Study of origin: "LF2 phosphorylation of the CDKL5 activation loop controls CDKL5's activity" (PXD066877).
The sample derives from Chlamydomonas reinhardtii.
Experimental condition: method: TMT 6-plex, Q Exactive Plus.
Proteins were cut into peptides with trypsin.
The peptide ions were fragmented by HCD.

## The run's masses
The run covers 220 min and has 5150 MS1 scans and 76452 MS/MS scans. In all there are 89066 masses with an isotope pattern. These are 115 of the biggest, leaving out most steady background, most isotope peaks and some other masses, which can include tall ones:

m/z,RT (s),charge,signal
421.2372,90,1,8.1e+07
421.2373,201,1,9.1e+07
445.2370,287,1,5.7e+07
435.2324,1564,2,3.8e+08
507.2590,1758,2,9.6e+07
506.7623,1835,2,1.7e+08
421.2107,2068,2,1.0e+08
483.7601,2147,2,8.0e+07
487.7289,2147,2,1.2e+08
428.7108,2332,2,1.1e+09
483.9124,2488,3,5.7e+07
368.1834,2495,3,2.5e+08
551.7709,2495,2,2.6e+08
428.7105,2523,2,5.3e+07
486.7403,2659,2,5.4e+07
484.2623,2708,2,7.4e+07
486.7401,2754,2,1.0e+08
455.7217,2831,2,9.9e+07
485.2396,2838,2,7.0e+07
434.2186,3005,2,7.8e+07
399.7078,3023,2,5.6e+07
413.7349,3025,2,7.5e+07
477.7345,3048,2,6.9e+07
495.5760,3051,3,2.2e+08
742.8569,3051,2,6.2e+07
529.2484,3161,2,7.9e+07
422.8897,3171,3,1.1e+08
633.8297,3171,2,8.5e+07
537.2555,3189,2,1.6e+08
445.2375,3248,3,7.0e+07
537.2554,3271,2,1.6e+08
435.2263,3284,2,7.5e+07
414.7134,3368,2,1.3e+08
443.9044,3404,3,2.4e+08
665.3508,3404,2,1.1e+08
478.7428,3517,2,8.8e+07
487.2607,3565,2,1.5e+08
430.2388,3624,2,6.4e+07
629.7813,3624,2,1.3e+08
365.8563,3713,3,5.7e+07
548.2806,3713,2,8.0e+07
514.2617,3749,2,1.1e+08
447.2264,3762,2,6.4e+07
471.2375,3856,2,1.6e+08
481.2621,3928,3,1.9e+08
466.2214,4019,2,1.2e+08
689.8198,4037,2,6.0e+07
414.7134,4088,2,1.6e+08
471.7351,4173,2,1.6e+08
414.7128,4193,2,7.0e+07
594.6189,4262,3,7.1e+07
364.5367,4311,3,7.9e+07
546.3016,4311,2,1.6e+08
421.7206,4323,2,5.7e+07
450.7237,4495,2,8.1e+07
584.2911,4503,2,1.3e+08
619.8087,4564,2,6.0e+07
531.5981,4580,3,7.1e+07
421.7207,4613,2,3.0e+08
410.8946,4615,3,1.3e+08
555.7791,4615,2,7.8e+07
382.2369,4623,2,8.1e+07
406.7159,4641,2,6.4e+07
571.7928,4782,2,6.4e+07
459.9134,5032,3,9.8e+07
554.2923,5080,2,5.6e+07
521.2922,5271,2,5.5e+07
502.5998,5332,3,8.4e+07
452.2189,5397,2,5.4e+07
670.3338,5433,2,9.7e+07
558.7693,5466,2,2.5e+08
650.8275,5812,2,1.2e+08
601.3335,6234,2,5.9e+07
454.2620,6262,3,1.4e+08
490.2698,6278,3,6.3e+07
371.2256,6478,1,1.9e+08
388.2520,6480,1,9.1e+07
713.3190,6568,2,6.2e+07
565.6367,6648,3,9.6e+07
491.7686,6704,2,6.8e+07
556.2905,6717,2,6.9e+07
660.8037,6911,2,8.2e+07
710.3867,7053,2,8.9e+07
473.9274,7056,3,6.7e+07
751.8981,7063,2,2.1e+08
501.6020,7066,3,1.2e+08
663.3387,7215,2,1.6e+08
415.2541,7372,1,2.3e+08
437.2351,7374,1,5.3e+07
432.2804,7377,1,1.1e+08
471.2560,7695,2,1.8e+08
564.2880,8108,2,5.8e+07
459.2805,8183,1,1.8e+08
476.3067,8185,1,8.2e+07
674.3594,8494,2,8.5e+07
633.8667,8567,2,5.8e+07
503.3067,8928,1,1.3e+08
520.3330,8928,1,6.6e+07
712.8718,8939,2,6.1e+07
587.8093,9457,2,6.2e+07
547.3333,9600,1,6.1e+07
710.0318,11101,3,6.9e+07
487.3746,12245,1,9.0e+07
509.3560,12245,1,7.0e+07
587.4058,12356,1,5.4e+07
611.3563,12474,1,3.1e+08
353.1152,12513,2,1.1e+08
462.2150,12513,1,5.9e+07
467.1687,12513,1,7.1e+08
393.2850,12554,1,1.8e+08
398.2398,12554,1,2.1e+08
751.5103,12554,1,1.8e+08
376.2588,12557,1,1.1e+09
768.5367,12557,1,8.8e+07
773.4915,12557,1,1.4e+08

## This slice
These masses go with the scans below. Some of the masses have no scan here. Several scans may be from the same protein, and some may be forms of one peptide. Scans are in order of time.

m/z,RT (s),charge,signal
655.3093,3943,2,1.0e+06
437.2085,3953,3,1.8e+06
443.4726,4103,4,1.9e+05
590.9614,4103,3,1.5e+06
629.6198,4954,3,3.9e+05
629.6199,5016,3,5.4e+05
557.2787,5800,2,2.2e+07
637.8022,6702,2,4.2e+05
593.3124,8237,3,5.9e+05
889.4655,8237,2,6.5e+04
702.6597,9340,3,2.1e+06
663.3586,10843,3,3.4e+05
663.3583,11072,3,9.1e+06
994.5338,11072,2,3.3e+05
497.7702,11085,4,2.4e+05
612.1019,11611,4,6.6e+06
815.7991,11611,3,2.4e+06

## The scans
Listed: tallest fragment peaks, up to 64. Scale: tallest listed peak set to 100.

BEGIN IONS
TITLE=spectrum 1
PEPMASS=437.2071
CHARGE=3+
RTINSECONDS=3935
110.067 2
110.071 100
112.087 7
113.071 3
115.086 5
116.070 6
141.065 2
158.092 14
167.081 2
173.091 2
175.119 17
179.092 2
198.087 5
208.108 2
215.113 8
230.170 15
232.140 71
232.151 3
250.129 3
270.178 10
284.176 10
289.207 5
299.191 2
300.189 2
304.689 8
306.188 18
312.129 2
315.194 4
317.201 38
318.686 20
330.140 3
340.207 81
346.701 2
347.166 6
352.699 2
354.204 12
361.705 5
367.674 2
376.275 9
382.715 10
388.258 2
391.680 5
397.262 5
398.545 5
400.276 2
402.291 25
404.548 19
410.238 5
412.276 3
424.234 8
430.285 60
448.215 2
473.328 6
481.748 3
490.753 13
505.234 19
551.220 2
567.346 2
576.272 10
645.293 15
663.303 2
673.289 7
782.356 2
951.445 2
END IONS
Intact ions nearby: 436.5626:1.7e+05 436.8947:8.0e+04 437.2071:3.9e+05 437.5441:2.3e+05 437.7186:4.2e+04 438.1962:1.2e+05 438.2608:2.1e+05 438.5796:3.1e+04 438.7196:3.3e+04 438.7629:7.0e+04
Match: [TMT6plex]-SLHS[Phospho]AGTDGR
P(correct): 99%
Protein: Uncharacterized protein (CHLRE_16g674600v5, A0A2K3CVH4)
Labelled peaks:
110.07  imm. H
232.14  y2
430.29  b2
317.20  b1
402.29  a2
318.69  b4-H3PO4++
404.55  p-H3PO4+++
505.23  y5
175.12  y1
645.29  y7-H3PO4
230.17  tag ion
158.09  y1-NH3
490.75  b8-H3PO4++
354.20  b5-H3PO4++
284.18  b3++
382.72  b6-H3PO4++
576.27  y6
215.11  y2-NH3
112.09  imm. R-NH3
347.17  y3
289.21  a1
391.68  y8-H3PO4++
412.28  b2-H2O
330.14  y3-NH3
567.35  b3
448.22  y4
782.36  y8-H3PO4
367.67  b4++

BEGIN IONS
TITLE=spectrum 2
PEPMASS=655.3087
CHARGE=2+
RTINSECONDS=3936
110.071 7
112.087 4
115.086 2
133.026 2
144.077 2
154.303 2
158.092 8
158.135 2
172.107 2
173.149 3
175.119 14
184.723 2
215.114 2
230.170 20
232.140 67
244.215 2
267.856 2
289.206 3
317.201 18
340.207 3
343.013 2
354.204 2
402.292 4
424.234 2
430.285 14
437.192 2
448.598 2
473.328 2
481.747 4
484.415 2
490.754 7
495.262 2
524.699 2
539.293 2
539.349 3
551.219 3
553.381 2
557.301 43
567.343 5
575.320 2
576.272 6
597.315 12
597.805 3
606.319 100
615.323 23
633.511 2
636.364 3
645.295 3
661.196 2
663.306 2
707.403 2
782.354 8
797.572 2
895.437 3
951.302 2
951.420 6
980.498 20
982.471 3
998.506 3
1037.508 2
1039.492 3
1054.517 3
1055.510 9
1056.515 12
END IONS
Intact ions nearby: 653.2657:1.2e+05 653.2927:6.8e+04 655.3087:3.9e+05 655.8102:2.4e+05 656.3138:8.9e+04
Same neutral mass as scan 1, at another charge and at about the same time. The peaks in common include scan 1's b1, b2, b3, y1, y2 and y6.
Match: [TMT6plex]-SLHS[Phospho]AGTDGR
P(correct): 99%
Protein: Uncharacterized protein (CHLRE_16g674600v5, A0A2K3CVH4)
Labelled peaks:
606.32  p-H3PO4++
232.14  y2
980.50  b8-H3PO4
230.17  tag ion
317.20  b1
430.29  b2
175.12  y1
158.09  y1-NH3
782.35  y8-H3PO4
490.75  b8-H3PO4++
110.07  imm. H
576.27  y6
567.34  b3
402.29  a2
112.09  imm. R-NH3
645.30  y7-H3PO4
895.44  y9-H3PO4
636.36  b4-H3PO4
539.35  a3
289.21  a1
707.40  b5-H3PO4
354.20  b5-H3PO4++
215.11  y2-NH3

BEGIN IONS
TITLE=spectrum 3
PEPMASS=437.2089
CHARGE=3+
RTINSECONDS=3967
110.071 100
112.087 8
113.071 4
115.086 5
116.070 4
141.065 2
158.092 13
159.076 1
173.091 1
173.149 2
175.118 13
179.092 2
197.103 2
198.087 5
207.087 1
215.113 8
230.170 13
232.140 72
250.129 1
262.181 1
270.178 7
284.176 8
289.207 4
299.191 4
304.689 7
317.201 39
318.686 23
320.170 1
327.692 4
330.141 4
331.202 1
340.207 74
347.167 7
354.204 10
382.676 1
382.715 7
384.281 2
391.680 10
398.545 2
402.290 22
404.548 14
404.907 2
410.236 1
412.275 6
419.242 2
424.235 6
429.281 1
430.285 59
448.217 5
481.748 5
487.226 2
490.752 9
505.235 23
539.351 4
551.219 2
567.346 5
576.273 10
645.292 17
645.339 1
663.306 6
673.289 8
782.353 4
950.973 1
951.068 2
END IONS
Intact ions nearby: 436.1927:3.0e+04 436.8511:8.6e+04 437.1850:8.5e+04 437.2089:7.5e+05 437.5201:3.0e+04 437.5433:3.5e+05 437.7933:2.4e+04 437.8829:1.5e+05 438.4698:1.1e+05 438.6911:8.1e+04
Same neutral mass as scan 2, in a different charge state. Shared peaks include scan 2's b1, b2, b3, y1, y2 and y6.
Match: [TMT6plex]-SLHS[Phospho]AGTDGR
P(correct): 99%
Protein: Uncharacterized protein (CHLRE_16g674600v5, A0A2K3CVH4)
Labelled peaks:
110.07  imm. H
232.14  y2
430.29  b2
317.20  b1
505.24  y5
318.69  b4-H3PO4++
402.29  a2
645.29  y7-H3PO4
404.55  p-H3PO4+++
158.09  y1-NH3
230.17  tag ion
175.12  y1
576.27  y6
391.68  y8-H3PO4++
354.20  b5-H3PO4++
490.75  b8-H3PO4++
112.09  imm. R-NH3
284.18  b3++
215.11  y2-NH3
382.72  b6-H3PO4++
347.17  y3
412.28  b2-H2O
448.22  y4
567.35  b3
289.21  a1
539.35  a3
330.14  y3-NH3
782.35  y8-H3PO4
141.07  int GT-H2O
487.23  y5-H2O
159.08  int GT

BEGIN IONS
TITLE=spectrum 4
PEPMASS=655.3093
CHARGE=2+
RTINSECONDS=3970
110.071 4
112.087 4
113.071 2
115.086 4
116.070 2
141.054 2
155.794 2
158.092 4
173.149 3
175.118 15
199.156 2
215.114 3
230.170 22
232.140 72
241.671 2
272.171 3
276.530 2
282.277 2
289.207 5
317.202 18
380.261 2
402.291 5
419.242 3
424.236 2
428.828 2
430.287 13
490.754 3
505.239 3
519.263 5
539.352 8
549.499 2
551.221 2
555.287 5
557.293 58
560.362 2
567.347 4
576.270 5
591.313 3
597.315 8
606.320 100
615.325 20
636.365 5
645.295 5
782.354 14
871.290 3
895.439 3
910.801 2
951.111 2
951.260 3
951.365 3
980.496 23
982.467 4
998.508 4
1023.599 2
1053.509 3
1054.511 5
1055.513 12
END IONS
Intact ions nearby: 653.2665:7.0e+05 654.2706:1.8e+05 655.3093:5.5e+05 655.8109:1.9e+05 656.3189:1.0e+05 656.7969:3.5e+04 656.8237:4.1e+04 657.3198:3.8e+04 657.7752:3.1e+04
The same neutral mass as scan 3, at another charge and at about the same time. Shared peaks include that scan's b1, b2, b3, y1, y2, y5 and y6.
Match: [TMT6plex]-SLHS[Phospho]AGTDGR
P(correct): 99%
Protein: Uncharacterized protein (CHLRE_16g674600v5, A0A2K3CVH4)
Labelled peaks:
606.32  p-H3PO4++
232.14  y2
980.50  b8-H3PO4
230.17  tag ion
317.20  b1
175.12  y1
782.35  y8-H3PO4
430.29  b2
539.35  a3
402.29  a2
289.21  a1
645.30  y7-H3PO4
576.27  y6
519.26  b9-H3PO4++
636.37  b4-H3PO4
112.09  imm. R-NH3
110.07  imm. H
158.09  y1-NH3
567.35  b3
215.11  y2-NH3
895.44  y9-H3PO4
490.75  b8-H3PO4++
505.24  y5

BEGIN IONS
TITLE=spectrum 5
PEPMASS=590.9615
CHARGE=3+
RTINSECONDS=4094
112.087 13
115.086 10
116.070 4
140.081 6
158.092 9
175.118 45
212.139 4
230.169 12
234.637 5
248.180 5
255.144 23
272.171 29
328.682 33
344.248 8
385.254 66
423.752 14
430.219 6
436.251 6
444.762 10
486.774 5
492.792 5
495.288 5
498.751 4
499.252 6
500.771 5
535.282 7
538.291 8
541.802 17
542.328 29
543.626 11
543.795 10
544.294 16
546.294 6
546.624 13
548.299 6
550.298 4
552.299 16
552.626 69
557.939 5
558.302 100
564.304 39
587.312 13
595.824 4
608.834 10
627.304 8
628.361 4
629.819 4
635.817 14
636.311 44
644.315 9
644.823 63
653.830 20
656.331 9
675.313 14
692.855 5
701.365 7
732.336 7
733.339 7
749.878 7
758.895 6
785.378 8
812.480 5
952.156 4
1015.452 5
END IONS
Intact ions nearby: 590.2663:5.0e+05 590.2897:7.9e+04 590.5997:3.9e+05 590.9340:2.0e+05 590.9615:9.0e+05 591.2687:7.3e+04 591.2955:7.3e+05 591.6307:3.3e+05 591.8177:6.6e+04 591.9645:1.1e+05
Match: [TMT6plex]-RATSSRES[Phospho]SDLPR
P(correct): 90%
Protein: Uncharacterized protein (CHLRE_16g674600v5, A0A2K3CVH4)
Labelled peaks:
558.30  p-H3PO4+++
385.25  y3
644.82  b10-H3PO4++
175.12  y1
272.17  y2
255.14  y2-NH3
587.31  y5
112.09  imm. R-NH3
230.17  tag ion
543.80  b8-H3PO4++
444.76  b6++
158.09  y1-NH3
644.32  y12-H3PO4++
656.33  y6-H3PO4
785.38  y7-H3PO4
701.37  b11-H3PO4++
436.25  b6-NH3++
500.77  b7-NH3++
628.36  b4-NH3

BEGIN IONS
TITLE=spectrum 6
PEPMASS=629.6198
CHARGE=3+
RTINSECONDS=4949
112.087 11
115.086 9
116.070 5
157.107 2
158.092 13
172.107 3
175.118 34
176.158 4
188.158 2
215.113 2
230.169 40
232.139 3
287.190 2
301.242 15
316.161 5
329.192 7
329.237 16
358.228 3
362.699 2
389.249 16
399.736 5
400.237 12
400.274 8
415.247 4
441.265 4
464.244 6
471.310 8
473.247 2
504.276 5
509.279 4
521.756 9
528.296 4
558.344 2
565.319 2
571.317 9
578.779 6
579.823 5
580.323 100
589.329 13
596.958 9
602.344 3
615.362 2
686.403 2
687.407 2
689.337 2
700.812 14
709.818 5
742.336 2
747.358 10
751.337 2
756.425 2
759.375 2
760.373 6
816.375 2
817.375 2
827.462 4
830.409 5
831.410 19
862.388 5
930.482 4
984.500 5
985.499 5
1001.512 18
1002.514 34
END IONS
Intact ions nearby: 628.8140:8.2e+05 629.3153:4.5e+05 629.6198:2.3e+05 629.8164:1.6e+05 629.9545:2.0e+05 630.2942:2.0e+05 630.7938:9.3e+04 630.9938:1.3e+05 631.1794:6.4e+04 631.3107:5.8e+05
Match: [TMT6plex]-GAT[Phospho]SGRADDNEDTIR
P(correct): 80%
Close rivals: [TMT6plex]-GATS[Phospho]GRADDNEDTIR - 20%
The doubt is over which residue is modified.
Protein: Guanylate kinase 1 (CHLRE_08g377350v5, A0A2K3DHS7)
Labelled peaks (top candidate):
230.17  tag ion
175.12  y1
389.25  y3
700.81  b12-H3PO4++
158.09  y1-NH3
112.09  imm. R-NH3
747.36  y6
596.96  p-H3PO4+++
521.76  b9-H3PO4++
578.78  b10-H3PO4++
464.24  b8-H3PO4++
504.28  y4
862.39  y7
441.27  b3-H3PO4
528.30  b4-H3PO4
358.23  b2
751.34  b13-H3PO4++
287.19  b1
157.11  y1-H2O

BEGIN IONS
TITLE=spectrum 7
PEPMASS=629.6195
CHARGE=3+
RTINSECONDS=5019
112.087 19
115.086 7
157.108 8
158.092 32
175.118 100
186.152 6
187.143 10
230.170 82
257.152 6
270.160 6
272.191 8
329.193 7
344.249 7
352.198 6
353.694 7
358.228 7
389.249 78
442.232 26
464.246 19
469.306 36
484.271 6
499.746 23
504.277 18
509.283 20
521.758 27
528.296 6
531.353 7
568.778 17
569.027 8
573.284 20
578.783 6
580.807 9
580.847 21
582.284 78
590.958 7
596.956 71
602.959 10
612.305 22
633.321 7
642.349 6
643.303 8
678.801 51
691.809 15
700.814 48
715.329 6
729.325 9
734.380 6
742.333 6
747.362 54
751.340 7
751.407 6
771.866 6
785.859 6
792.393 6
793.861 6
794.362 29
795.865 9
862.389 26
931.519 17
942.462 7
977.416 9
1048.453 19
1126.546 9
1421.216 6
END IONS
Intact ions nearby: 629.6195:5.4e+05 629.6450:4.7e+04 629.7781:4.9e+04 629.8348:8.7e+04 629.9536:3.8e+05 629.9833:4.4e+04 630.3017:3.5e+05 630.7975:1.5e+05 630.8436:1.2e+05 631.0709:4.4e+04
Match: [TMT6plex]-GATS[Phospho]GRADDNEDTIR
P(correct): 50%
Close rivals: [TMT6plex]-GAT[Phospho]SGRADDNEDTIR - 45%
The doubt is over which residue is modified.
Protein: Guanylate kinase 1 (CHLRE_08g377350v5, A0A2K3DHS7)
Labelled peaks (top candidate):
175.12  y1
230.17  tag ion
389.25  y3
596.96  p-H3PO4+++
747.36  y6
700.81  b12-H3PO4++
158.09  y1-NH3
521.76  b9-H3PO4++
862.39  y7
112.09  imm. R-NH3
464.25  b8-H3PO4++
1048.45  y9
504.28  y4
977.42  y8
643.30  b11-H3PO4++
157.11  y1-H2O
751.34  b13-H3PO4++
358.23  b2
633.32  y5
578.78  b10-H3PO4++
528.30  b4-H3PO4

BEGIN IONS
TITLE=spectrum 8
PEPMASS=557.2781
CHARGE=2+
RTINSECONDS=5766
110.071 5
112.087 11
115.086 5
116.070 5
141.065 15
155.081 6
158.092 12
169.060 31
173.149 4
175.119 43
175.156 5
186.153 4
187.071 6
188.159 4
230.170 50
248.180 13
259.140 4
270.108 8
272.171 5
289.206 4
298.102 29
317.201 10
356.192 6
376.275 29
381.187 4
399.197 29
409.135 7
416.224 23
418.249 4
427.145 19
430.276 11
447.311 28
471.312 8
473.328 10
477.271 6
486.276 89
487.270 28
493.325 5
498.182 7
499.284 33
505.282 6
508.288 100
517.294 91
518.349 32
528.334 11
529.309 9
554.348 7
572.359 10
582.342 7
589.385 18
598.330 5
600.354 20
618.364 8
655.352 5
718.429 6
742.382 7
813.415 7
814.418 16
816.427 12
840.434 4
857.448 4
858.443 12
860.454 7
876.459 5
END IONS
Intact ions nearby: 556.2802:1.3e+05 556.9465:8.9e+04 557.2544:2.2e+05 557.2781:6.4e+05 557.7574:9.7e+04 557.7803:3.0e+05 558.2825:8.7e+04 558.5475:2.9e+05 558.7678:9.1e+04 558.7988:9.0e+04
Match: [TMT6plex]-STS[Phospho]IPGSR
P(correct): 98%
Protein: Uncharacterized protein (CHLRE_16g674600v5, A0A2K3CVH4)
Labelled peaks:
508.29  p-H3PO4++
230.17  tag ion
175.12  y1
399.20  y4-NH3
487.27  b3-H3PO4
416.22  y4
600.35  b4-H3PO4
158.09  y1-NH3
112.09  imm. R-NH3
317.20  b1
529.31  y5
598.33  y6-H3PO4
418.25  b2
289.21  a1

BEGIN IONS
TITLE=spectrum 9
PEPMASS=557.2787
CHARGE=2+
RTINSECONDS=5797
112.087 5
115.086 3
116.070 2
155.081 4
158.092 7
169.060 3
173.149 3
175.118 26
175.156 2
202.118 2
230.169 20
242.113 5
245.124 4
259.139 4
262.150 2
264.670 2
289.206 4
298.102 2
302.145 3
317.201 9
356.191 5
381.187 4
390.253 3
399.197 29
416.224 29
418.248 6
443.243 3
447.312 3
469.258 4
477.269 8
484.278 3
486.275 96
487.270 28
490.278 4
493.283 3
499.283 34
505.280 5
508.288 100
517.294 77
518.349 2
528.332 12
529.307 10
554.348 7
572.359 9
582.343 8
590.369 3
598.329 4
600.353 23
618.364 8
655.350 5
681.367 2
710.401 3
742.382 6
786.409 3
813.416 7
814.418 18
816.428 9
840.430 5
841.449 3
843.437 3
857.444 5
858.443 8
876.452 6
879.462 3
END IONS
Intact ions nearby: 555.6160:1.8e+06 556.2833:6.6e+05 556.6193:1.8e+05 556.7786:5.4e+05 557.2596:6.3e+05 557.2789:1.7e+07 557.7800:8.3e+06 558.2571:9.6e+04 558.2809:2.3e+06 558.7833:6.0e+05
The same precursor as scan 8. The peaks in common include scan 8's b1, b2, y1, y4 and y5.
Match: [TMT6plex]-STS[Phospho]IPGSR
P(correct): 99%
Protein: Uncharacterized protein (CHLRE_16g674600v5, A0A2K3CVH4)
Labelled peaks:
508.29  p-H3PO4++
416.22  y4
399.20  y4-NH3
487.27  b3-H3PO4
175.12  y1
600.35  b4-H3PO4
230.17  tag ion
529.31  y5
317.20  b1
158.09  y1-NH3
418.25  b2
242.11  int PGS
112.09  imm. R-NH3
598.33  y6-H3PO4
289.21  a1
245.12  y2-NH3
302.15  y3-NH3
390.25  a2
262.15  y2

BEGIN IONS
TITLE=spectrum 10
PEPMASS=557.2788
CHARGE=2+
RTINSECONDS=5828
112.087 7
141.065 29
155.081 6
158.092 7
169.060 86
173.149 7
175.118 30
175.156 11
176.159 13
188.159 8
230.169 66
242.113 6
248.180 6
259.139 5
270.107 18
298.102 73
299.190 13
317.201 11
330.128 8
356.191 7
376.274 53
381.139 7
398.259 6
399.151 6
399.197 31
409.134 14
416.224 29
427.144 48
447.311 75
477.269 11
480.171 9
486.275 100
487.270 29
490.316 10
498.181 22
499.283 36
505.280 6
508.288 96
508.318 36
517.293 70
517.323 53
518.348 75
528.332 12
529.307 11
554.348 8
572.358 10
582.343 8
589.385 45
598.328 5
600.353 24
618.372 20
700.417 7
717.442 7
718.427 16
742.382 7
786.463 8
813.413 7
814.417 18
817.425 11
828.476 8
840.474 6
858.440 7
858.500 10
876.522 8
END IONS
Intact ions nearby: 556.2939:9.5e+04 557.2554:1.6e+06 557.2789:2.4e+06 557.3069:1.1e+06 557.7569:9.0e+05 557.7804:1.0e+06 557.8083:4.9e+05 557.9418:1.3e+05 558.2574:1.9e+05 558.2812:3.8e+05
Same precursor as scan 9. Recurring here: scan 9's b1, y1, y4 and y5.
Match: [TMT6plex]-STS[Phospho]IPGSR
P(correct): 75%
Close rivals: [TMT6plex]-ST[Phospho]SIPGSR - 15%; [TMT6plex]-S[Phospho]TSIPGSR - 5%
The doubt is over which residue is modified.
Protein: Uncharacterized protein (CHLRE_16g674600v5, A0A2K3CVH4)
Labelled peaks (top candidate):
508.29  p-H3PO4++
230.17  tag ion
399.20  y4-NH3
175.12  y1
487.27  b3-H3PO4
416.22  y4
600.35  b4-H3PO4
529.31  y5
317.20  b1
158.09  y1-NH3
112.09  imm. R-NH3
598.33  y6-H3PO4

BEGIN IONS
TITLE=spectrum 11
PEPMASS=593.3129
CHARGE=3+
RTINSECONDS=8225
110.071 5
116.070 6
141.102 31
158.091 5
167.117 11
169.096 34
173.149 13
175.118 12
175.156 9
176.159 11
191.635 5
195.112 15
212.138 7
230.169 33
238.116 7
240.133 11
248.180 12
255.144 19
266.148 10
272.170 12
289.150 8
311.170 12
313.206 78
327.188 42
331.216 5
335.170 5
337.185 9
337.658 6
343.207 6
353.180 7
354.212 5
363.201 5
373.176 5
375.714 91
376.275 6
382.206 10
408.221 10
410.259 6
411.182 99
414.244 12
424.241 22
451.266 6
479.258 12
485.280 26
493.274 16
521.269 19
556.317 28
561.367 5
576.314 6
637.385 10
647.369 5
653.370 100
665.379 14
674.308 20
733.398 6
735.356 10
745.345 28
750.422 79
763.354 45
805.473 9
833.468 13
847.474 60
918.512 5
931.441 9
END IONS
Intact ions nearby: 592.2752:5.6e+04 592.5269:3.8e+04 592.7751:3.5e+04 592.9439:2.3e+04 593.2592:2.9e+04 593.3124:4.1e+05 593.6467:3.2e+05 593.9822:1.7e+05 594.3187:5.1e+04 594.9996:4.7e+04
Match: [TMT6plex]-T[Phospho]PPSAPAPPPAAAAPR
P(correct): 99%
Protein: Guanylate kinase 1 (CHLRE_08g377350v5, A0A2K3DHS7)
Labelled peaks:
653.37  y7
411.18  b1
375.71  y8++
750.42  y8
847.47  y9
763.35  b5
327.19  y7++
169.10  int AP
230.17  tag ion
141.10  int AP-CO
556.32  y6
745.35  b5-H2O
485.28  y5
424.24  y9++
674.31  b4-H2O
255.14  y2-NH3
521.27  int PPSAPA
195.11  int PP
665.38  b5-H3PO4
833.47  b7-H3PO4
311.17  int PAAA
479.26  int PPAAAA
175.12  y1
272.17  y2
414.24  y4
240.13  int APA
167.12  int PP-CO
735.36  a5
382.21  int PAAAA
266.15  int PAP
408.22  int PPAAA
337.19  int APAP
931.44  b7
353.18  int PPSA
733.40  y8-NH3
343.21  y3
410.26  b2-H3PO4
158.09  y1-NH3
363.20  int PAPP
918.51  y10

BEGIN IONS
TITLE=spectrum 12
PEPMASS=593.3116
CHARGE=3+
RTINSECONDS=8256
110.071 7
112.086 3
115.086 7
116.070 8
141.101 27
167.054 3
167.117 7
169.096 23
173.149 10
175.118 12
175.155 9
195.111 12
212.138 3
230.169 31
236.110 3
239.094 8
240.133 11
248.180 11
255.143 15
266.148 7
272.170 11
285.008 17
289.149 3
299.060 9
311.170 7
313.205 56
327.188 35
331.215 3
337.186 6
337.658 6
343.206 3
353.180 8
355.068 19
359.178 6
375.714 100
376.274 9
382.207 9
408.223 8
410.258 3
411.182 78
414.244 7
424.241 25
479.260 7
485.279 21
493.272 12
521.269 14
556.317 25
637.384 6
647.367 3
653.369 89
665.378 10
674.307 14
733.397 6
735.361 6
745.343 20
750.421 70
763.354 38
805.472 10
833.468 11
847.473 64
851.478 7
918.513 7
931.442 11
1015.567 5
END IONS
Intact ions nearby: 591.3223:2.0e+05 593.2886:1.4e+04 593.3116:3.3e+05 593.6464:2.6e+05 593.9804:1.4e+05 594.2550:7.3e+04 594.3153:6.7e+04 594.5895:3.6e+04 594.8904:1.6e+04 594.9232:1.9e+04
The same precursor as scan 11. Shared peaks include that scan's y6, y7, y7++, y8, y8++, y9, y9++ and y10.
Match: [TMT6plex]-T[Phospho]PPSAPAPPPAAAAPR
P(correct): 99%
Protein: Guanylate kinase 1 (CHLRE_08g377350v5, A0A2K3DHS7)
Labelled peaks:
375.71  y8++
653.37  y7
411.18  b1
750.42  y8
847.47  y9
763.35  b5
327.19  y7++
230.17  tag ion
141.10  int AP-CO
556.32  y6
424.24  y9++
169.10  int AP
485.28  y5
745.34  b5-H2O
255.14  y2-NH3
674.31  b4-H2O
521.27  int PPSAPA
175.12  y1
195.11  int PP
833.47  b7-H3PO4
240.13  int APA
931.44  b7
272.17  y2
665.38  b5-H3PO4
382.21  int PAAAA
408.22  int PPAAA
353.18  int PPSA
479.26  int PPAAAA
266.15  int PAP
311.17  int PAAA
414.24  y4
167.12  int PP-CO
918.51  y10
337.19  int APAP
735.36  a5
733.40  y8-NH3
1015.57  y11
410.26  b2-H3PO4
343.21  y3
112.09  imm. R-NH3

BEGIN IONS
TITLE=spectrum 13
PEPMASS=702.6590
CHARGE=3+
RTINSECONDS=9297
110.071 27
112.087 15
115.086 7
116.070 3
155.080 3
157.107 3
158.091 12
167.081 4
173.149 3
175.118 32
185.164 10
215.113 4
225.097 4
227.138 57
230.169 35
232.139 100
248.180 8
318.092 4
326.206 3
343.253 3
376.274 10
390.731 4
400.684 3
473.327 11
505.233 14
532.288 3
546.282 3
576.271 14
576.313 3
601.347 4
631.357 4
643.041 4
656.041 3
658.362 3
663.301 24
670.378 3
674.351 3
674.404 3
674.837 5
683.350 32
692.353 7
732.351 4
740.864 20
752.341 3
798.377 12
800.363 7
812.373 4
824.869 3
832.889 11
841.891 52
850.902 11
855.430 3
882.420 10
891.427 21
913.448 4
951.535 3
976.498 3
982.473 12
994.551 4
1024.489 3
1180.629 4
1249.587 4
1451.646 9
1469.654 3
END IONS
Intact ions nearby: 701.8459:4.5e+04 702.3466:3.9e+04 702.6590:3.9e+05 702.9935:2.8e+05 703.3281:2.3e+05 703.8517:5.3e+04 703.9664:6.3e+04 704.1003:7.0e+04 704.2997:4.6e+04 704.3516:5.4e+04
Relative to scan 3, this peptide measures about 796.35 Da heavier. Recurring here: that scan's y1, y2, y5 and y6.
Match: [Acetyl]-ALVSDDLNRS[Phospho]LHSAGTDGR
P(correct): 99%
Protein: Uncharacterized protein (CHLRE_16g674600v5, A0A2K3CVH4)
Labelled peaks:
232.14  y2
227.14  b2
841.89  y16-H3PO4++
175.12  y1
683.35  y13-H3PO4++
110.07  imm. H
663.30  y7
891.43  y17-H3PO4++
740.86  y14-H3PO4++
112.09  imm. R-NH3
505.23  y5
576.27  y6
982.47  y10-H3PO4
798.38  y15-H3PO4++
158.09  y1-NH3
800.36  y8
318.09  int SDD
215.11  y2-NH3
913.45  y9
225.10  int HS
400.68  y8++
157.11  y1-H2O
326.21  b3

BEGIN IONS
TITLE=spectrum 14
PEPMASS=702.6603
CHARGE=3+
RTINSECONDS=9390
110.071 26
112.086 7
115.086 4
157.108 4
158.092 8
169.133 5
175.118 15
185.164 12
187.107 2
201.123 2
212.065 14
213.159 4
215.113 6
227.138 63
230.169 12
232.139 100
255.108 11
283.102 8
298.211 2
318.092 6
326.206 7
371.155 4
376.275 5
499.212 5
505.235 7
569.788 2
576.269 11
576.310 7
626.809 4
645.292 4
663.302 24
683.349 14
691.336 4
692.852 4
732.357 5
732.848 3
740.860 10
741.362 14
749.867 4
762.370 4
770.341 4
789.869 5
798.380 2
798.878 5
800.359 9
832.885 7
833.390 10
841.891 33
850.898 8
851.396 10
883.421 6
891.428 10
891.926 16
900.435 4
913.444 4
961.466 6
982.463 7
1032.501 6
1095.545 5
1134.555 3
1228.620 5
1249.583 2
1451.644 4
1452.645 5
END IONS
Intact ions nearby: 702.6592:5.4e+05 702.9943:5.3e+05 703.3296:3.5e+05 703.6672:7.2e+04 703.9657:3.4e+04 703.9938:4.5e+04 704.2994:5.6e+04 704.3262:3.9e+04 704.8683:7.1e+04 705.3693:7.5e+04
Same precursor as scan 13, but 2 min later. Recurring here: scan 13's b3, y1, y2, y5, y6, y7, y8 and y9.
Match: [Acetyl]-ALVSDDLNRS[Phospho]LHSAGTDGR
P(correct): 99%
Protein: Uncharacterized protein (CHLRE_16g674600v5, A0A2K3CVH4)
Labelled peaks:
232.14  y2
227.14  b2
841.89  y16-H3PO4++
110.07  imm. H
663.30  y7
891.93  y17-H3PO4++ isotope
175.12  y1
741.36  y14-H3PO4++ isotope
683.35  y13-H3PO4++
185.16  int LV-CO
576.27  y6
740.86  y14-H3PO4++
891.43  y17-H3PO4++
800.36  y8
158.09  y1-NH3
112.09  imm. R-NH3
326.21  b3
982.46  y10-H3PO4
505.24  y5
318.09  int SDD
215.11  y2-NH3
1095.55  b10-H3PO4
913.44  y9
626.81  y12-H3PO4++
645.29  y7-H2O
157.11  y1-H2O
213.16  int LV
187.11  int VS
798.38  y15-H3PO4++
298.21  a3
569.79  y11-H3PO4++

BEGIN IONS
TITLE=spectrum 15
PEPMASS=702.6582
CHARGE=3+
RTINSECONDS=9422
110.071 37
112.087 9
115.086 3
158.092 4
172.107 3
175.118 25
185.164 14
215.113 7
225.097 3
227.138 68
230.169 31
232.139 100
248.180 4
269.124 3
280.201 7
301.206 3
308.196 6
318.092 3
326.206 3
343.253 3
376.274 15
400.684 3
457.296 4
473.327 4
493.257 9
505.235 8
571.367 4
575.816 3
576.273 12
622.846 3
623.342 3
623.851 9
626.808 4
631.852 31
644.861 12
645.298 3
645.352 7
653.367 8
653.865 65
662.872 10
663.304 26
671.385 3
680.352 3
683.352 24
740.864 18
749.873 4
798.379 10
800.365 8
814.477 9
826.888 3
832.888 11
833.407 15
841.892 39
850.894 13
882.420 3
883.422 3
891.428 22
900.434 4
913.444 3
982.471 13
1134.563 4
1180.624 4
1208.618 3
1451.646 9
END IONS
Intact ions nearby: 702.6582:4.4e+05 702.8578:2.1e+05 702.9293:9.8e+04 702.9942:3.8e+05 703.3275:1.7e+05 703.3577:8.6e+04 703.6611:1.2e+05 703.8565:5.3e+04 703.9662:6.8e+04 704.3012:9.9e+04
The same precursor as scan 13, but 2 min later. Recurring here: scan 13's y1, y2, y5, y6, y7, y8, y8++ and y9.
Match: [Acetyl]-ALVSDDLNRS[Phospho]LHSAGTDGR
P(correct): 99%
Protein: Uncharacterized protein (CHLRE_16g674600v5, A0A2K3CVH4)
Labelled peaks:
232.14  y2
227.14  b2
841.89  y16-H3PO4++
110.07  imm. H
663.30  y7
175.12  y1
683.35  y13-H3PO4++
891.43  y17-H3PO4++
740.86  y14-H3PO4++
982.47  y10-H3PO4
576.27  y6
798.38  y15-H3PO4++
112.09  imm. R-NH3
505.24  y5
800.37  y8
215.11  y2-NH3
308.20  b3-H2O
158.09  y1-NH3
626.81  y12-H3PO4++
913.44  y9
400.68  y8++
326.21  b3
318.09  int SDD
1208.62  b11-H3PO4
225.10  int HS
645.30  y7-H2O

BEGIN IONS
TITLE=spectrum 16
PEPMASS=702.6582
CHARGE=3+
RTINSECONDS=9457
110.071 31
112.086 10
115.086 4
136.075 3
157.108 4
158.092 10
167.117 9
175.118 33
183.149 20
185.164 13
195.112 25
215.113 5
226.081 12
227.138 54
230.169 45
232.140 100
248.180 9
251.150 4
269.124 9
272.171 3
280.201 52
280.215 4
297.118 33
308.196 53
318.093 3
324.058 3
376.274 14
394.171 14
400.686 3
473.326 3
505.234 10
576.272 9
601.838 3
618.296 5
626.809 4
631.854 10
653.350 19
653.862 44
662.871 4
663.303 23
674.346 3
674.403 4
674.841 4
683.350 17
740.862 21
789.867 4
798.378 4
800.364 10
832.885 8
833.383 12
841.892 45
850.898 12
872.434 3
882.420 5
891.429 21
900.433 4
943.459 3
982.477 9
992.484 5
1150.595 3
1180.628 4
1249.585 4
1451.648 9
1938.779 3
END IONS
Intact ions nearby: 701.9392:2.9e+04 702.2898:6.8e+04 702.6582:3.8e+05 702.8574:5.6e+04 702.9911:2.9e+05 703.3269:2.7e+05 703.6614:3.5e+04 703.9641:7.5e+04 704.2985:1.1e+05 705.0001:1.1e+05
The same precursor as scan 15. Shared peaks include that scan's b2, y1, y2, y5, y6, y7, y8 and y8++.
Match: [Acetyl]-ALVSDDLNRS[Phospho]LHSAGTDGR
P(correct): 99%
Protein: Uncharacterized protein (CHLRE_16g674600v5, A0A2K3CVH4)
Labelled peaks:
232.14  y2
227.14  b2
308.20  b3-H2O
841.89  y16-H3PO4++
175.12  y1
110.07  imm. H
663.30  y7
740.86  y14-H3PO4++
891.43  y17-H3PO4++
683.35  y13-H3PO4++
800.36  y8
112.09  imm. R-NH3
505.23  y5
158.09  y1-NH3
576.27  y6
215.11  y2-NH3
157.11  y1-H2O
251.15  int LH
626.81  y12-H3PO4++
798.38  y15-H3PO4++
318.09  int SDD
400.69  y8++

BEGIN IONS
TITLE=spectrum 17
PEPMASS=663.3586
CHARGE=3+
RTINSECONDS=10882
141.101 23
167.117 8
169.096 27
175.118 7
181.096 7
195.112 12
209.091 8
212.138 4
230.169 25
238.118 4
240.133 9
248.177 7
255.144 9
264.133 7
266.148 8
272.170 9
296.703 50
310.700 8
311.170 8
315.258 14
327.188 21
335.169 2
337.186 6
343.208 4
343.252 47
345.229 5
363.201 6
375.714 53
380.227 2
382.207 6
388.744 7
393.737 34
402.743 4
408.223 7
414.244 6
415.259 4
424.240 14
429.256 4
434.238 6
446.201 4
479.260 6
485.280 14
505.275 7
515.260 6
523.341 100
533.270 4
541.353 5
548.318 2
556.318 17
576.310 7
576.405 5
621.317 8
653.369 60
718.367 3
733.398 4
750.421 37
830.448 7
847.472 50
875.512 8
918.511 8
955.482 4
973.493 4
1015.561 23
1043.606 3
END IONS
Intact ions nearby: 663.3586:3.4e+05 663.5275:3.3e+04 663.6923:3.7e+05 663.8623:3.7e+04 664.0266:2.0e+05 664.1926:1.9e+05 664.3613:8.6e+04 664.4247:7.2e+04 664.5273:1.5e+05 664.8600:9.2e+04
Compared with scan 11, the neutral mass is about 210.14 Da heavier. Recurring here: scan 11's y6, y7, y7++, y8, y8++, y9, y9++ and y10. Shifted by that mass: scan 11's b1 to 621.32 (b3 here), b5 to 973.49 (b7 here).
Match: [TMT6plex]-LPT[Phospho]PPSAPAPPPAAAAPR
P(correct): 99%
Protein: Guanylate kinase 1 (CHLRE_08g377350v5, A0A2K3DHS7)
Labelled peaks:
523.34  b3-H3PO4
653.37  y7
375.71  y8++
847.47  y9
343.25  b1
750.42  y8
169.10  int AP
230.17  tag ion
141.10  int AP-CO
1015.56  y11
327.19  y7++
556.32  y6
315.26  a1
424.24  y9++
485.28  y5
195.11  int PP
255.14  y2-NH3
272.17  y2
240.13  int APA
311.17  int PAAA
621.32  b3
918.51  y10
167.12  int PP-CO
875.51  b7-H3PO4
266.15  int PAP
175.12  y1
505.28  int PPPAAA
408.22  int PPAAA
830.45  y9-NH3
479.26  int PPAAAA
382.21  int PAAAA
434.24  int PPPAA
363.20  int PAPP
414.24  y4
337.19  int APAP
343.21  y3
973.49  b7
733.40  y8-NH3
955.48  b7-H2O
1043.61  b9-H3PO4
718.37  b4

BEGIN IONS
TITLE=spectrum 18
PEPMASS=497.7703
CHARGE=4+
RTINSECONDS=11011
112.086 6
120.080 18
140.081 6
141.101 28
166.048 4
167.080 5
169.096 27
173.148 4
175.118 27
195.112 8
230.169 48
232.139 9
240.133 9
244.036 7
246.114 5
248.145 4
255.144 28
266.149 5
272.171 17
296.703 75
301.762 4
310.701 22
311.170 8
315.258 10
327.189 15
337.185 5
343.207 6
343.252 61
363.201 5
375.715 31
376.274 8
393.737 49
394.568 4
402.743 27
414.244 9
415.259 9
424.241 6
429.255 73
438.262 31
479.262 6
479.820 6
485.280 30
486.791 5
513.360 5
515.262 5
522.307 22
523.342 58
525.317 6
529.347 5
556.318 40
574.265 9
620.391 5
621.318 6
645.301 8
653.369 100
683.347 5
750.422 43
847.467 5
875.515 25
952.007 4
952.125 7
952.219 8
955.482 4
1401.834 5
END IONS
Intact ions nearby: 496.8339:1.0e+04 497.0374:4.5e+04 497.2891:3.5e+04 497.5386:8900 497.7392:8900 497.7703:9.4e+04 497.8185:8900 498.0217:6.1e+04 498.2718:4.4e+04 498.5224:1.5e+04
The same neutral mass as scan 17, at another charge, but 2 min later. Shared peaks include scan 17's y5, y6, y7, y7++, y8, y8++, y9 and y9++.
Match: [TMT6plex]-LPT[Phospho]PPSAPAPPPAAAAPR
P(correct): 99%
Protein: Guanylate kinase 1 (CHLRE_08g377350v5, A0A2K3DHS7)
Labelled peaks:
653.37  y7
343.25  b1
523.34  b3-H3PO4
230.17  tag ion
750.42  y8
556.32  y6
375.72  y8++
485.28  y5
141.10  int AP-CO
255.14  y2-NH3
169.10  int AP
175.12  y1
875.52  b7-H3PO4
272.17  y2
327.19  y7++
315.26  a1
414.24  y4
240.13  int APA
195.11  int PP
311.17  int PAAA
424.24  y9++
479.26  int PPAAAA
112.09  imm. R-NH3
621.32  b3
343.21  y3
337.19  int APAP
363.20  int PAPP
266.15  int PAP
620.39  b4-H3PO4
847.47  y9
955.48  b7-H2O

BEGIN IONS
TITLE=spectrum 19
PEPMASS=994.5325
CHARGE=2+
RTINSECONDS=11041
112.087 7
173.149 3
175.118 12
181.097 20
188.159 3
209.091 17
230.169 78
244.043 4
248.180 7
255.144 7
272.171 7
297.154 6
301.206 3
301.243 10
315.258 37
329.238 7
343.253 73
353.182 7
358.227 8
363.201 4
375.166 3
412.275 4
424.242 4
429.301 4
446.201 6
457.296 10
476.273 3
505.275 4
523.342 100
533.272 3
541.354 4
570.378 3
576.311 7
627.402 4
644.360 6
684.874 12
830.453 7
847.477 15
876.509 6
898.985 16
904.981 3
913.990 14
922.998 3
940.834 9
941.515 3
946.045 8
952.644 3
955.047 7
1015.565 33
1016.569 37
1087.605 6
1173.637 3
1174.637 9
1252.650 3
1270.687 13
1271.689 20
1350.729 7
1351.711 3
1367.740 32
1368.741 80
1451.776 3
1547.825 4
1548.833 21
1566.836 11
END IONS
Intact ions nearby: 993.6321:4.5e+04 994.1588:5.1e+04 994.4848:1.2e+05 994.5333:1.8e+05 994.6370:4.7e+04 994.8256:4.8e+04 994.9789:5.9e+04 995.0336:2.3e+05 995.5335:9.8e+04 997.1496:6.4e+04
The same neutral mass as scan 18, in a different charge state. Recurring here: scan 18's b1, y1, y2, y9 and y9++.
Match: [TMT6plex]-LPT[Phospho]PPSAPAPPPAAAAPR
P(correct): 90%
Protein: Guanylate kinase 1 (CHLRE_08g377350v5, A0A2K3DHS7)
Labelled peaks:
523.34  b3-H3PO4
230.17  tag ion
343.25  b1
1016.57  y11 isotope
315.26  a1
1015.57  y11
1367.74  y15
1271.69  y14 isotope
847.48  y9
1270.69  y14
175.12  y1
830.45  y9-NH3
255.14  y2-NH3
272.17  y2
353.18  int PPSA
112.09  imm. R-NH3
1547.83  y17-H3PO4
505.28  int PPPAAA
363.20  int PAPP
424.24  y9++
1173.64  y13

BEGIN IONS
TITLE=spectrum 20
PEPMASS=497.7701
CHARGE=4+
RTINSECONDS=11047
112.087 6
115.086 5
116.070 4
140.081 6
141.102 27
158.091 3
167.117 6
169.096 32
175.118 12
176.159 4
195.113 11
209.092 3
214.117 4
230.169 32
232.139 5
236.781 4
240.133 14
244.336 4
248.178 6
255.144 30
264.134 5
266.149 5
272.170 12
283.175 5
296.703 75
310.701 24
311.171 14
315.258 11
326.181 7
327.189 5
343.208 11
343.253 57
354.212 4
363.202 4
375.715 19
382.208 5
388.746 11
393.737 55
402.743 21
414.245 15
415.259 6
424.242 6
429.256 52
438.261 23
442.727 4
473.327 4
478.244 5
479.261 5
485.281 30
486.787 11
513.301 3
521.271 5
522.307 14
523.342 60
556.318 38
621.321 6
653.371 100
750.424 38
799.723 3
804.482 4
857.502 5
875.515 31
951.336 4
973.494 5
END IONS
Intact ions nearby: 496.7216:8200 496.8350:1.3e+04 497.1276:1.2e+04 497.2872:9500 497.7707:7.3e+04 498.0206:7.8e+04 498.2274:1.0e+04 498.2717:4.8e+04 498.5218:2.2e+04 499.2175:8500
Same precursor as scan 18. Shared peaks include scan 18's y4, y5, y6, y7, y7++, y8, y8++ and y9++.
Match: [TMT6plex]-LPT[Phospho]PPSAPAPPPAAAAPR
P(correct): 99%
Protein: Guanylate kinase 1 (CHLRE_08g377350v5, A0A2K3DHS7)
Labelled peaks:
653.37  y7
523.34  b3-H3PO4
343.25  b1
750.42  y8
556.32  y6
169.10  int AP
230.17  tag ion
875.52  b7-H3PO4
485.28  y5
255.14  y2-NH3
141.10  int AP-CO
375.72  y8++
414.25  y4
240.13  int APA
311.17  int PAAA
272.17  y2
175.12  y1
315.26  a1
343.21  y3
195.11  int PP
326.18  y3-NH3
112.09  imm. R-NH3
424.24  y9++
167.12  int PP-CO
621.32  b3
266.15  int PAP
521.27  int PPSAPA
973.49  b7
382.21  int PAAAA
327.19  y7++
479.26  int PPAAAA
804.48  b6-H3PO4
363.20  int PAPP
214.12  int AAA
158.09  y1-NH3

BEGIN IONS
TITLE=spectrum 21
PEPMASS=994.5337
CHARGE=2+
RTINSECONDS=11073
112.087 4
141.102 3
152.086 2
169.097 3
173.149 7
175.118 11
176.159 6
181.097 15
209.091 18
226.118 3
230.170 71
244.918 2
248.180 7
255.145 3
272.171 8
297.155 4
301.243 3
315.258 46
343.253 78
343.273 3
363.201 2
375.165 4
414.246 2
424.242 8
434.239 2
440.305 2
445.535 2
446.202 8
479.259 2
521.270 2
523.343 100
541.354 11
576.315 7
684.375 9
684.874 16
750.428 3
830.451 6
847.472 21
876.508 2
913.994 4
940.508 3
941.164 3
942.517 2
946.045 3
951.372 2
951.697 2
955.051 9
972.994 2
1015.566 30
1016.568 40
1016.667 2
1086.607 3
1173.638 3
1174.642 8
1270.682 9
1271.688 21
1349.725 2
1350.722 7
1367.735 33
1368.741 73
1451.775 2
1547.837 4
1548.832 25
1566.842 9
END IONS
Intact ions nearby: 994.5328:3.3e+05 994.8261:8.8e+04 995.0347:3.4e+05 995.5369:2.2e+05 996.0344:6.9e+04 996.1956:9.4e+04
Same neutral mass as scan 18, in a different charge state. Shared peaks include scan 18's b1, y1, y2, y4, y8, y9 and y9++.
Match: [TMT6plex]-LPT[Phospho]PPSAPAPPPAAAAPR
P(correct): 99%
Protein: Guanylate kinase 1 (CHLRE_08g377350v5, A0A2K3DHS7)
Labelled peaks:
523.34  b3-H3PO4
343.25  b1
230.17  tag ion
315.26  a1
1367.74  y15
1015.57  y11
847.47  y9
175.12  y1
1270.68  y14
684.38  y15++
424.24  y9++
272.17  y2
1350.72  y15-NH3
830.45  y9-NH3
1547.84  y17-H3PO4
112.09  imm. R-NH3
1086.61  y12
169.10  int AP
255.15  y2-NH3
750.43  y8
1173.64  y13
141.10  int AP-CO
521.27  int PPSAPA
440.31  b2
479.26  int PPAAAA
414.25  y4
1349.73  y15-H2O
434.24  int PPPAA
363.20  int PAPP

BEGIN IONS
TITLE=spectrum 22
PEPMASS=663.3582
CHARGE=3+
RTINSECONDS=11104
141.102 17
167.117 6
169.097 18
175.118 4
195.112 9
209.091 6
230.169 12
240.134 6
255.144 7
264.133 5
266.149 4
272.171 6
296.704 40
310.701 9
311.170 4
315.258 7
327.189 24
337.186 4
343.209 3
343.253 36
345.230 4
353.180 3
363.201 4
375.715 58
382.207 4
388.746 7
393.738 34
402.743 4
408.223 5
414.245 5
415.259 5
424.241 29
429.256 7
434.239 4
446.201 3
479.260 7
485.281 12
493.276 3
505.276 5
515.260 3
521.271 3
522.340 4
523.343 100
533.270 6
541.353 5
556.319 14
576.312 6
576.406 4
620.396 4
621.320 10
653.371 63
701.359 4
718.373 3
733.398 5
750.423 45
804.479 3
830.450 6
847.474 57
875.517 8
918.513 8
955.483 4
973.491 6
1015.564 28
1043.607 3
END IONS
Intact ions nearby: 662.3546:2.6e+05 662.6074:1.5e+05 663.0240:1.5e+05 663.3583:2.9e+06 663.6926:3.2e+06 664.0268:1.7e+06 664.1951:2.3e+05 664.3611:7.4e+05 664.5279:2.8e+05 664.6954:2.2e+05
The same neutral mass as scan 21, at another charge. The peaks in common include that scan's b1, y1, y2, y4, y8, y9, y9++ and y11.
Match: [TMT6plex]-LPT[Phospho]PPSAPAPPPAAAAPR
P(correct): 99%
Protein: Guanylate kinase 1 (CHLRE_08g377350v5, A0A2K3DHS7)
Labelled peaks:
523.34  b3-H3PO4
653.37  y7
375.72  y8++
847.47  y9
750.42  y8
343.25  b1
424.24  y9++
1015.56  y11
327.19  y7++
169.10  int AP
141.10  int AP-CO
556.32  y6
485.28  y5
230.17  tag ion
621.32  b3
195.11  int PP
875.52  b7-H3PO4
918.51  y10
479.26  int PPAAAA
315.26  a1
255.14  y2-NH3
272.17  y2
167.12  int PP-CO
830.45  y9-NH3
240.13  int APA
973.49  b7
505.28  int PPPAAA
733.40  y8-NH3
414.25  y4
408.22  int PPAAA
266.15  int PAP
382.21  int PAAAA
363.20  int PAPP
955.48  b7-H2O
337.19  int APAP
175.12  y1
311.17  int PAAA
434.24  int PPPAA
620.40  b4-H3PO4
353.18  int PPSA
1043.61  b9-H3PO4
718.37  b4
343.21  y3
804.48  b6-H3PO4
521.27  int PPSAPA

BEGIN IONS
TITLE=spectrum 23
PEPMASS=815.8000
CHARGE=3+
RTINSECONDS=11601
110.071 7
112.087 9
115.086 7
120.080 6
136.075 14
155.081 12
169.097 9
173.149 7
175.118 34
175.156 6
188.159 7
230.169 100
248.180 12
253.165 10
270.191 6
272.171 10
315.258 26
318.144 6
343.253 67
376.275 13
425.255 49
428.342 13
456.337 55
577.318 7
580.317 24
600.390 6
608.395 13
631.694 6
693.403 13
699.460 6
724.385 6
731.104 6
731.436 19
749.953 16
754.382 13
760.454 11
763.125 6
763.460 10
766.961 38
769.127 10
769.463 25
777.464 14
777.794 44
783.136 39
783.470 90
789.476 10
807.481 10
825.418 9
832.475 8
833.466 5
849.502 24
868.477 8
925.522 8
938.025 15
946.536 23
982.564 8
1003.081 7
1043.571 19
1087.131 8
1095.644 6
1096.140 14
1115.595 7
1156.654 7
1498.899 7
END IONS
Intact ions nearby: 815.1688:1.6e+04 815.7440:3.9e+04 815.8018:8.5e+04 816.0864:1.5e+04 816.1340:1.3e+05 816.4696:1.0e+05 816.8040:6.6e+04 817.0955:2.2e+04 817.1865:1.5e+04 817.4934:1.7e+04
Match: [TMT6plex]-LLPGTFK[TMT6plex]PADLRPPS[Phospho]AAR
P(correct): 85%
Close rivals: something unlisted - 15%
Protein: Guanylate kinase 1 (CHLRE_08g377350v5, A0A2K3DHS7)
Labelled peaks:
230.17  tag ion
783.47  p-H3PO4+++ isotope
343.25  b1
456.34  b2
425.26  y8-H3PO4++
783.14  p-H3PO4+++
175.12  y1
315.26  a1
580.32  y6-H3PO4
849.50  y8-H3PO4
946.54  y16-H3PO4++
749.95  b10++
608.40  b7++
428.34  a2
760.45  int PGTFK[TMT6plex]
112.09  imm. R-NH3
1498.90  b10
1003.08  y17-H3PO4++
120.08  imm. F

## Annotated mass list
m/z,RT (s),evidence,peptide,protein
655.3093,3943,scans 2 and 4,[TMT6plex]-SLHS[Phospho]AGTDGR,Uncharacterized protein (A0A2K3CVH4)
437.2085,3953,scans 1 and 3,[TMT6plex]-SLHS[Phospho]AGTDGR,Uncharacterized protein (A0A2K3CVH4)
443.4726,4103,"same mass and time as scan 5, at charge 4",[TMT6plex]-RATSSRES[Phospho]SDLPR,Uncharacterized protein (A0A2K3CVH4)
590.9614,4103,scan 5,[TMT6plex]-RATSSRES[Phospho]SDLPR,Uncharacterized protein (A0A2K3CVH4)
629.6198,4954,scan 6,[TMT6plex]-GAT[Phospho]SGRADDNEDTIR (site uncertain),Guanylate kinase 1 (A0A2K3DHS7)
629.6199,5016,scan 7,[TMT6plex]-GATS[Phospho]GRADDNEDTIR (site uncertain),Guanylate kinase 1 (A0A2K3DHS7)
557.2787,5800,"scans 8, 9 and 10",[TMT6plex]-STS[Phospho]IPGSR,Uncharacterized protein (A0A2K3CVH4)
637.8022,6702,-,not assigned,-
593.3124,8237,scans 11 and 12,[TMT6plex]-T[Phospho]PPSAPAPPPAAAAPR,Guanylate kinase 1 (A0A2K3DHS7)
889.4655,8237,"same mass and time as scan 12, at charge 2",[TMT6plex]-T[Phospho]PPSAPAPPPAAAAPR,Guanylate kinase 1 (A0A2K3DHS7)
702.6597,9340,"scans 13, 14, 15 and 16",[Acetyl]-ALVSDDLNRS[Phospho]LHSAGTDGR,Uncharacterized protein (A0A2K3CVH4)
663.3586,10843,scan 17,[TMT6plex]-LPT[Phospho]PPSAPAPPPAAAAPR,Guanylate kinase 1 (A0A2K3DHS7)
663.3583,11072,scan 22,[TMT6plex]-LPT[Phospho]PPSAPAPPPAAAAPR,Guanylate kinase 1 (A0A2K3DHS7)
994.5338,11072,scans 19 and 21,[TMT6plex]-LPT[Phospho]PPSAPAPPPAAAAPR,Guanylate kinase 1 (A0A2K3DHS7)
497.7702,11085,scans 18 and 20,[TMT6plex]-LPT[Phospho]PPSAPAPPPAAAAPR,Guanylate kinase 1 (A0A2K3DHS7)
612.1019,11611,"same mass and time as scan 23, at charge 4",[TMT6plex]-LLPGTFK[TMT6plex]PADLRPPS[Phospho]AAR,Guanylate kinase 1 (A0A2K3DHS7)
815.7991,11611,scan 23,[TMT6plex]-LLPGTFK[TMT6plex]PADLRPPS[Phospho]AAR,Guanylate kinase 1 (A0A2K3DHS7)

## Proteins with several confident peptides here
- Scans 1, 2, 3, 4, 5, 8, 9, 10, 13, 14, 15 and 16: 4 peptides of Uncharacterized protein (CHLRE_16g674600v5, A0A2K3CVH4). These scans cover residues 2-28 and 35-47 of its 652 residues.
- Scans 6, 7, 11, 12, 17, 18, 19, 20, 21, 22 and 23: 4 peptides of Guanylate kinase 1 (CHLRE_08g377350v5, A0A2K3DHS7). These scans cover residues 71-85 and 944-979 of its 1090 residues.